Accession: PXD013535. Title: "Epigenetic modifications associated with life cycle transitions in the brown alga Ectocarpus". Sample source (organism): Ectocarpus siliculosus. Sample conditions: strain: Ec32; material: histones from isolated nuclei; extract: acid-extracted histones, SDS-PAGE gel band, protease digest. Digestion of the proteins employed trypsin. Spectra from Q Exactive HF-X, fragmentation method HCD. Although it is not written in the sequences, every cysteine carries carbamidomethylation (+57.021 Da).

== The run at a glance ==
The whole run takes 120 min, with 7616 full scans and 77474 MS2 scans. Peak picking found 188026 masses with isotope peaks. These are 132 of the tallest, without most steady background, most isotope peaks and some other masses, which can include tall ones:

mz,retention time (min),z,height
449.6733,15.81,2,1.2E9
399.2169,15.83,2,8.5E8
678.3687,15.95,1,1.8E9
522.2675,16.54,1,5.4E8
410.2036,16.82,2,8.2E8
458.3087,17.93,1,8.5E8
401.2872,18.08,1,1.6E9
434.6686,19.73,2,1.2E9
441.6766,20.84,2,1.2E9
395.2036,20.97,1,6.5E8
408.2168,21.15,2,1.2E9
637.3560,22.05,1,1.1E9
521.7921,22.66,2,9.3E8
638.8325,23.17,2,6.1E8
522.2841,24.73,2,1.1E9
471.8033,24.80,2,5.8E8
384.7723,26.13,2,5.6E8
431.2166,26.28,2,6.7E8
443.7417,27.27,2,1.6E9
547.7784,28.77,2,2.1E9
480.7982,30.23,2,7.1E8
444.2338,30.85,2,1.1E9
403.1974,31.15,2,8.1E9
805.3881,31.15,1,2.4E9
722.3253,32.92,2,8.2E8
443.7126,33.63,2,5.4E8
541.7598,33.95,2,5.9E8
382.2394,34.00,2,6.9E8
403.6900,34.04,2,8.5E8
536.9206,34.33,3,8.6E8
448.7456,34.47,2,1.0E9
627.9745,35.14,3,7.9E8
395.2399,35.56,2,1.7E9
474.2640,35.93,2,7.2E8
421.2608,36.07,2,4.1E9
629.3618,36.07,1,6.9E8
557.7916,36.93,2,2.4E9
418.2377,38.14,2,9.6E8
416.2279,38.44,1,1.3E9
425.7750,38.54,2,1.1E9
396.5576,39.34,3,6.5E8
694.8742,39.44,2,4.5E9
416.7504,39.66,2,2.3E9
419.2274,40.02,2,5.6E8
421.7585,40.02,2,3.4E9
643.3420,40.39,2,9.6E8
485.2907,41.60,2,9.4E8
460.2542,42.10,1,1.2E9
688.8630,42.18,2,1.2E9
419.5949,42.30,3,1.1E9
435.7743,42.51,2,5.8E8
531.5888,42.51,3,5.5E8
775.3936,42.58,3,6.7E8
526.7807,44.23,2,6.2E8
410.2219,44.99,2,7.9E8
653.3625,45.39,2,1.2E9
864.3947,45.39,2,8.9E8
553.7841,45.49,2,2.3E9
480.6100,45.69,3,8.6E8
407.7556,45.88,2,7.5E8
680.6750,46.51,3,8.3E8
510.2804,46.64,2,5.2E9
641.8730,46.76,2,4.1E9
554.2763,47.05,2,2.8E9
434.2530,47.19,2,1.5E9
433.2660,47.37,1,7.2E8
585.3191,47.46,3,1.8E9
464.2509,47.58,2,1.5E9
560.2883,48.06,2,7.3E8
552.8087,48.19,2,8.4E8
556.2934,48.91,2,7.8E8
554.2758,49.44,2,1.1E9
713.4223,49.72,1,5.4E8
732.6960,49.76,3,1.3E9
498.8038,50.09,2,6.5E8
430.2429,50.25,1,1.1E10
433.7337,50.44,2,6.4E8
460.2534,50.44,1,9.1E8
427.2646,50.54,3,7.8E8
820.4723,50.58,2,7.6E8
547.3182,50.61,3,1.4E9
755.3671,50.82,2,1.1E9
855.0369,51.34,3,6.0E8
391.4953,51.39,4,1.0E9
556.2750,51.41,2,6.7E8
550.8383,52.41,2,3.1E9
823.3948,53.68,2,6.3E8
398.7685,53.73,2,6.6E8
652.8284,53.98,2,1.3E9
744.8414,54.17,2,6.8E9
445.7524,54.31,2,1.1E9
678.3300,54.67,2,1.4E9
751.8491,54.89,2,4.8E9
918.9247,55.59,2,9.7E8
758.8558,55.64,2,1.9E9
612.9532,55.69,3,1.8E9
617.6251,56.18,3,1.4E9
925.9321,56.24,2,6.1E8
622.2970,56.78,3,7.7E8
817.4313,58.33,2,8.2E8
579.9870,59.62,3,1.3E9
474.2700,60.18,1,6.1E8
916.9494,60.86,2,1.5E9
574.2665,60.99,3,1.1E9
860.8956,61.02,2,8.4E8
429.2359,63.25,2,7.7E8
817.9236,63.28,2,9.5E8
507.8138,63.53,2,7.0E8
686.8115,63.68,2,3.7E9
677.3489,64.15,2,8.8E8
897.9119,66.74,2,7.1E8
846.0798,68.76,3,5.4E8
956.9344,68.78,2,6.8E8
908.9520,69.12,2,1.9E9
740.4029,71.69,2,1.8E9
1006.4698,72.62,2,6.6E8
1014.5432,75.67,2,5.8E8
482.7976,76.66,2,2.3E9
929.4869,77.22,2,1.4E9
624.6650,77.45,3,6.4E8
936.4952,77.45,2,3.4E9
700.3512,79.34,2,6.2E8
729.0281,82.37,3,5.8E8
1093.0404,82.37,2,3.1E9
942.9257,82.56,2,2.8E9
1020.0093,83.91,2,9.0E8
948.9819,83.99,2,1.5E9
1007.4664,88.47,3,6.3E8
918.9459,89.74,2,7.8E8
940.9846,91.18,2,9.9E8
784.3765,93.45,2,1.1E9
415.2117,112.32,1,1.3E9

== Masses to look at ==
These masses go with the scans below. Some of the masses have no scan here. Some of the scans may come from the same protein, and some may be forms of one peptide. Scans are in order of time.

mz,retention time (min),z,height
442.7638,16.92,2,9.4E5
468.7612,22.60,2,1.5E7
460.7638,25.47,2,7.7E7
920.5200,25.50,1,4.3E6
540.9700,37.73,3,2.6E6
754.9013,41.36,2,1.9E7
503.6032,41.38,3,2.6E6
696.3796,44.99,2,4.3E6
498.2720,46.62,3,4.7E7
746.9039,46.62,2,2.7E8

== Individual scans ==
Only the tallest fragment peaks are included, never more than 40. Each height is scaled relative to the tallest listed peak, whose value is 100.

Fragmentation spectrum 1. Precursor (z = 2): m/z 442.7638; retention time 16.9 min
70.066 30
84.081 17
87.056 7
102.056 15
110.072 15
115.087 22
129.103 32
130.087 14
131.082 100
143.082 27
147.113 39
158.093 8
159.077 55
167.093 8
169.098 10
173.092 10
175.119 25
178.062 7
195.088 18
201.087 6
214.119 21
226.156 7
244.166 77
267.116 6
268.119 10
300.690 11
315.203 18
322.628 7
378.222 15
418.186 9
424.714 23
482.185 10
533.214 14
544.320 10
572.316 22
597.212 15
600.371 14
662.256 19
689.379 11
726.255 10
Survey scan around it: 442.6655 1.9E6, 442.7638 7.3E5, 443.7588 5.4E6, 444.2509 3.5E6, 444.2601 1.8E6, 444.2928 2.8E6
Ions assigned:
ion	m/z
y(1)	147.11
y(5)	600.37
y(5)++	300.69
b(2)	143.08
b(3)	214.12
y(1)-H2O	129.10
y(1)-NH3	130.09
a(2)	115.09
imm. P	70.07
imm. K-NH3	84.08
imm. E	102.06
Candidate: AAAAPVEKK
Probability correct: 95%

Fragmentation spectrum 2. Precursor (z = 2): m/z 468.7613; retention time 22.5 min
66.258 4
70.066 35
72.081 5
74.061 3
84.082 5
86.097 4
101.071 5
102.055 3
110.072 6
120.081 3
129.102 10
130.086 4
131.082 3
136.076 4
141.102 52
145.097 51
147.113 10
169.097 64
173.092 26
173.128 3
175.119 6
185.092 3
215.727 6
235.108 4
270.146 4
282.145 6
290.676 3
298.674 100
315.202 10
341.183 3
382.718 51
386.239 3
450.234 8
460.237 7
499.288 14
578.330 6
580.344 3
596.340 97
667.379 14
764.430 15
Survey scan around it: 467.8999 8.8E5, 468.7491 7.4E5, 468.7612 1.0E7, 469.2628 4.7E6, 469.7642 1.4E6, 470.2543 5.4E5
Ions assigned:
ion	m/z
y(1)	147.11
y(3)	315.20
y(4)	386.24
y(5)	499.29
y(6)	596.34
y(6)++	298.67
y(7)	667.38
y(8)	764.43
y(8)++	382.72
b(2)	173.09
b(3)	270.15
b(4)	341.18
y(1)-H2O	129.10
y(1)-NH3	130.09
a(1)	74.06
a(2)	145.10
internal AP-CO	141.10
internal AP	169.10
internal P(+15.99)A	185.09
internal APP(+15.99)	282.15
internal PAPP(+15.99)A	450.23
imm. P	70.07
imm. K-NH3	84.08
Candidate: TAPAPP(+15.99)APAK
Probability correct: 75%
Alternatives: other - 25%

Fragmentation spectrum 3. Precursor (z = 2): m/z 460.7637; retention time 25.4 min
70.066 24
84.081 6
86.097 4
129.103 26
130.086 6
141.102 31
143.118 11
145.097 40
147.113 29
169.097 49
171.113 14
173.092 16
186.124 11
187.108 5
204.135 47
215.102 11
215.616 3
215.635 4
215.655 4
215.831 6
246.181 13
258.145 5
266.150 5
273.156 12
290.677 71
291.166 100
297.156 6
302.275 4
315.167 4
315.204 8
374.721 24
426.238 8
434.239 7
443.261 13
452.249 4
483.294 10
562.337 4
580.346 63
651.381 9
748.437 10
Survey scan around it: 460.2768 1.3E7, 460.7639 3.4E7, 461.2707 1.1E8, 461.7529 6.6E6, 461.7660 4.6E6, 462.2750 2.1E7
Ions assigned:
ion	m/z
y(1)	147.11
y(3)	315.20
y(5)	483.29
y(6)	580.35
y(6)++	290.68
y(7)	651.38
y(8)	748.44
y(8)++	374.72
b(2)	173.09
y(1)-H2O	129.10
y(1)-NH3	130.09
a(2)	145.10
parent-NH3++	452.25
internal AP-CO	141.10
internal AP	169.10
internal PAP	266.15
internal PAPPA	434.24
imm. P	70.07
imm. K-NH3	84.08
Candidate: TAPAPPAPAK
Probability correct: 99%

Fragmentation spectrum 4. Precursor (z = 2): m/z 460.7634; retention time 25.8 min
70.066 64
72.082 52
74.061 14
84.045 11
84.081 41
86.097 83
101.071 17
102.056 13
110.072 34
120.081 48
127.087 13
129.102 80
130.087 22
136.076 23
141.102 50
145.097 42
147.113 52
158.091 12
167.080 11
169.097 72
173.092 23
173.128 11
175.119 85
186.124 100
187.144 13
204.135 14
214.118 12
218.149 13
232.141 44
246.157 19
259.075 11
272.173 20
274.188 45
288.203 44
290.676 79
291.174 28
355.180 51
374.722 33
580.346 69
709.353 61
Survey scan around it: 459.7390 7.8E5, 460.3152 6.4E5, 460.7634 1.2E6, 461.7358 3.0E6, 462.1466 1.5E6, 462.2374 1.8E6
The same precursor as scan 3 and at about the same time. Shared peaks include scan 3's b(2), y(1), y(6), y(6)++ and y(8)++.
Ions assigned:
ion	m/z
y(1)	147.11
y(2)	218.15
y(6)	580.35
y(6)++	290.68
y(8)++	374.72
b(2)	173.09
y(1)-H2O	129.10
y(1)-NH3	130.09
a(1)	74.06
a(2)	145.10
imm. P	70.07
imm. K-NH3	84.08
Candidate: TAPAPPAPAK
Probability correct: 90%

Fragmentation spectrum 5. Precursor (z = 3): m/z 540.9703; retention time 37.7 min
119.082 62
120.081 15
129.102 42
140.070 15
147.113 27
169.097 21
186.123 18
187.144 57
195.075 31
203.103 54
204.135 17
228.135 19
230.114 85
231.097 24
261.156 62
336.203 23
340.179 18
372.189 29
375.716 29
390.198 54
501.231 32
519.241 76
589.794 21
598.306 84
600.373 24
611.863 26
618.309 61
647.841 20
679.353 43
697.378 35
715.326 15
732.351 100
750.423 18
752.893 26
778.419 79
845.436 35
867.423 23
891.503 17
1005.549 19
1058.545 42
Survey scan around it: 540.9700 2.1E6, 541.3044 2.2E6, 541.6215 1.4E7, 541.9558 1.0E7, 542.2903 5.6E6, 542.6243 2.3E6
Ions assigned:
ion	m/z
y(1)	147.11
y(5)	600.37
y(13)++	611.86
b(2)	231.10
y(1)-H2O	129.10
a(2)	203.10
Candidate: TEPAPVAAAAAAPVEKK
Probability correct: 85%
Alternatives: other - 15%

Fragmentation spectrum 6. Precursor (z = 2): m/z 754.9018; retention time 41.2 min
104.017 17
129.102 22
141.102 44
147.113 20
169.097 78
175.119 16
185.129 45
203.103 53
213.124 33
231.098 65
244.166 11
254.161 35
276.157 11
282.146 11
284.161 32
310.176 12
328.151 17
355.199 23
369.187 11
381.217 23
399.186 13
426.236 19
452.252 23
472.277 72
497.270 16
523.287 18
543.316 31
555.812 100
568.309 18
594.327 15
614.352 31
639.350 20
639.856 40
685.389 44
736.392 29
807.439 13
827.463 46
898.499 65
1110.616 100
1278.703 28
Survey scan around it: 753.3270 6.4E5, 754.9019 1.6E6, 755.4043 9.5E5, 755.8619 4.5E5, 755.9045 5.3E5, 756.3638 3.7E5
Relative to scan 5, the neutral mass is about 112.10 Da lighter. Shared peaks include scan 5's b(2) and y(1). Shifted by that mass, divided by the ion's charge: scan 5's y(13)++ to 555.81 (y(12)++ here).
Ions assigned:
ion	m/z
y(1)	147.11
y(2)	276.16
y(4)	472.28
y(5)	543.32
y(6)	614.35
y(7)	685.39
y(9)	827.46
y(10)	898.50
y(12)	1110.62
y(12)++	555.81
y(14)	1278.70
y(14)++	639.86
b(2)	231.10
b(3)	328.15
b(4)	399.19
y(1)-H2O	129.10
a(2)	203.10
internal PA-CO	141.10
internal PA	169.10
internal P(+15.99)V-CO	185.13
internal P(+15.99)V	213.12
internal PAP(+15.99)	282.15
internal AP(+15.99)V	284.16
internal AP(+15.99)VA	355.20
internal P(+15.99)VAAA	426.24
internal PAP(+15.99)VA	452.25
internal P(+15.99)VAAAA	497.27
internal PAP(+15.99)VAA	523.29
Candidate: TEPAP(+15.99)VAAAAAAPVEK
Probability correct: 75%
Alternatives: other - 25%

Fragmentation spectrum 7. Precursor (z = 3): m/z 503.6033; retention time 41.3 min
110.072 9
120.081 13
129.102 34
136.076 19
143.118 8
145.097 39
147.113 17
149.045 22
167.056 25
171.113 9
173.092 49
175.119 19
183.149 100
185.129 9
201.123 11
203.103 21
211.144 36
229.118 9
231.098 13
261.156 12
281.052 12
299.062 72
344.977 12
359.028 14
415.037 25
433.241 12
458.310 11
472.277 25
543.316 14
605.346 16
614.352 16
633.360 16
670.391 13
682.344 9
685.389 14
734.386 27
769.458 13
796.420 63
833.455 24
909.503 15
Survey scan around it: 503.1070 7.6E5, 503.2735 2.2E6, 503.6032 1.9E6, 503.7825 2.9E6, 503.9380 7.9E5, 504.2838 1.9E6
Ions assigned:
ion	m/z
y(1)	147.11
y(4)	472.28
y(5)	543.32
y(6)	614.35
y(7)	685.39
b(2)	231.10
b(7)	682.34
y(1)-H2O	129.10
a(2)	203.10
Candidate: TEPAP(+15.99)VAAAAAAPVEK
Probability correct: 20%
Alternatives: TEP(+15.99)APVAAAAAAPVEK - 20%; other - 60%
These differ only in where the modification sits.

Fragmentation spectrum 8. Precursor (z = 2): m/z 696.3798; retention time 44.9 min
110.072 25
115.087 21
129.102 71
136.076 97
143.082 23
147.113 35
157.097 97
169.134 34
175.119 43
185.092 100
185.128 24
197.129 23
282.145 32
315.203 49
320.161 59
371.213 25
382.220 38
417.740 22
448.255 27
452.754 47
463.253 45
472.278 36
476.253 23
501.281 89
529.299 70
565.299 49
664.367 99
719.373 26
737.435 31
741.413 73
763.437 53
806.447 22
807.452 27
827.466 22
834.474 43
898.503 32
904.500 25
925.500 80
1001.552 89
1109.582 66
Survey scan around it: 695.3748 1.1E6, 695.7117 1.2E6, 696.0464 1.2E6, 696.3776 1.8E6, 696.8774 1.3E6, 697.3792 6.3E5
Ions assigned:
ion	m/z
y(1)	147.11
y(4)	472.28
y(9)	827.47
y(10)	898.50
b(6)	565.30
y(1)-H2O	129.10
b(5)-H2O	476.25
Candidate: EPAPVAAAAAAPVEK
Probability correct: 90%

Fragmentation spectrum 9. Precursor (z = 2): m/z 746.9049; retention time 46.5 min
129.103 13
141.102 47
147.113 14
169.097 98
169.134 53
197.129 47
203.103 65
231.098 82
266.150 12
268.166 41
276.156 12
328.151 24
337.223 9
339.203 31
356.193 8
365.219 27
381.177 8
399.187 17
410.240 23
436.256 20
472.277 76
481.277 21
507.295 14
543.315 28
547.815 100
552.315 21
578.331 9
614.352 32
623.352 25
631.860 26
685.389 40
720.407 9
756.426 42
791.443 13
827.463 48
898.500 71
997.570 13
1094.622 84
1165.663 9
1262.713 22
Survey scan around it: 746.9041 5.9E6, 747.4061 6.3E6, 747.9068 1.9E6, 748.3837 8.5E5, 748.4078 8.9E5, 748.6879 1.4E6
Compared with scan 8, this peptide measures about 101.05 Da heavier. Recurring here: scan 8's y(1), y(4), y(9) and y(10).
Ions assigned:
ion	m/z
y(1)	147.11
y(2)	276.16
y(4)	472.28
y(5)	543.32
y(6)	614.35
y(7)	685.39
y(8)	756.43
y(9)	827.46
y(10)	898.50
y(11)	997.57
y(12)	1094.62
y(12)++	547.82
y(13)	1165.66
y(14)	1262.71
y(14)++	631.86
b(2)	231.10
b(3)	328.15
b(4)	399.19
y(1)-H2O	129.10
y(14)-NH3++	623.35
b(4)-H2O	381.18
a(2)	203.10
internal PA-CO	141.10
internal PA	169.10
internal PV-CO	169.13
internal PV	197.13
internal PAP	266.15
internal APV	268.17
internal APVA	339.20
internal PAPV	365.22
internal PVAAA	410.24
internal PAPVA	436.26
internal PVAAAA	481.28
internal PAPVAA	507.30
Candidate: TEPAPVAAAAAAPVEK
Probability correct: 99%

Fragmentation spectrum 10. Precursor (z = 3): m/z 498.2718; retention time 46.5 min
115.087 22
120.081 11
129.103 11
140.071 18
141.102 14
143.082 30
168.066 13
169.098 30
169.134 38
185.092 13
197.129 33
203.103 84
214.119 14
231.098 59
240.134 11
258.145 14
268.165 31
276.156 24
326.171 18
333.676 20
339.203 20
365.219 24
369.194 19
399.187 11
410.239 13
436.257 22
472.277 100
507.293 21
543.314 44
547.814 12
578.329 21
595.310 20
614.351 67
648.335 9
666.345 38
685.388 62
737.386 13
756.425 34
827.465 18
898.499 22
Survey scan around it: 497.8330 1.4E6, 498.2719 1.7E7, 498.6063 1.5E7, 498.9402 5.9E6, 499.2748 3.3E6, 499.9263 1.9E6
Same neutral mass as scan 9, at another charge and at about the same time. Recurring here: that scan's y(4), y(5), y(6), y(7), y(8), y(9), y(10) and y(12)++.
Ions assigned:
ion	m/z
y(2)	276.16
y(4)	472.28
y(5)	543.31
y(6)	614.35
y(7)	685.39
y(8)	756.43
y(9)	827.47
y(10)	898.50
y(12)++	547.81
b(2)	231.10
b(4)	399.19
b(6)	595.31
b(7)	666.35
b(8)	737.39
y(1)-H2O	129.10
y(2)-H2O	258.15
b(7)-H2O	648.34
a(2)	203.10
internal AA-CO	115.09
internal PA-CO	141.10
internal AA	143.08
internal PA	169.10
internal PV-CO	169.13
internal PV	197.13
internal AAA	214.12
internal AAP	240.13
internal APV	268.17
internal PVE	326.17
internal APVA	339.20
internal PAPV	365.22
internal PVAAA	410.24
internal PAPVA	436.26
internal PAPVAA	507.29
Candidate: TEPAPVAAAAAAPVEK
Probability correct: 99%

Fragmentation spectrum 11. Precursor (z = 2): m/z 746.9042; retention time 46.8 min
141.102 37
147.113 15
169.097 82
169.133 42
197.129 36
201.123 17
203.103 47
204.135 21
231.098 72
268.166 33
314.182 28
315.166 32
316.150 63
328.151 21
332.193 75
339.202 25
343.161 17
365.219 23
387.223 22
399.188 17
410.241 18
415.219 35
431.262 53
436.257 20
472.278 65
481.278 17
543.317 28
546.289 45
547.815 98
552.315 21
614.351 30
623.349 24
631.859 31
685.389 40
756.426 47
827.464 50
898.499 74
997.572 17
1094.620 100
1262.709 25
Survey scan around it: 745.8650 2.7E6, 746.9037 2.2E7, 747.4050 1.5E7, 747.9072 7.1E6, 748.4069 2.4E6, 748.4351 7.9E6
Same neutral mass as scan 10, at another charge and at about the same time. Recurring here: that scan's y(4), y(5), y(6), y(7), y(8), y(9), y(10) and y(12)++.
Ions assigned:
ion	m/z
y(1)	147.11
y(4)	472.28
y(5)	543.32
y(6)	614.35
y(7)	685.39
y(8)	756.43
y(9)	827.46
y(10)	898.50
y(11)	997.57
y(12)	1094.62
y(12)++	547.82
y(14)	1262.71
y(14)++	631.86
b(2)	231.10
b(3)	328.15
b(4)	399.19
y(14)-NH3++	623.35
a(2)	203.10
internal PA-CO	141.10
internal PA	169.10
internal PV-CO	169.13
internal PV	197.13
internal APV	268.17
internal APVA	339.20
internal PAPV	365.22
internal PVAAA	410.24
internal PAPVA	436.26
internal PVAAAA	481.28
Candidate: TEPAPVAAAAAAPVEK
Probability correct: 99%

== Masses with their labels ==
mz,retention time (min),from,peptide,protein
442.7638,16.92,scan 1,AAAAPVEKK,Uncharacterized protein (D7FWQ9)
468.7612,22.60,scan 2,TAPAPP(+15.99)APAK (uncertain),"Uncharacterized protein (D7FWQ9), if the peptide is right"
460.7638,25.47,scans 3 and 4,TAPAPPAPAK,Uncharacterized protein (D7FWQ9)
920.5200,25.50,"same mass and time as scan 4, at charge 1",TAPAPPAPAK,Uncharacterized protein (D7FWQ9)
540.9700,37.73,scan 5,TEPAPVAAAAAAPVEKK,Uncharacterized protein (D7FWQ9)
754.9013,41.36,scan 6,TEPAP(+15.99)VAAAAAAPVEK (uncertain),"Uncharacterized protein (D7FWQ9), if the peptide is right"
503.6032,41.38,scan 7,TEPAP(+15.99)VAAAAAAPVEK (only a guess),"Uncharacterized protein (D7FWQ9), if the peptide is right"
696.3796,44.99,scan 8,EPAPVAAAAAAPVEK,Uncharacterized protein (D7FWQ9)
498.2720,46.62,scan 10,TEPAPVAAAAAAPVEK,Uncharacterized protein (D7FWQ9)
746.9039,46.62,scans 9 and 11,TEPAPVAAAAAAPVEK,Uncharacterized protein (D7FWQ9)

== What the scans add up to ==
- Scans 1, 3, 4, 5, 8, 9, 10 and 11: 5 peptides of Uncharacterized protein (Esi_0311_0009, D7FWQ9). These scans cover residues 138-180 of its 250 residues. Scans 2, 6 and 7 may belong here too.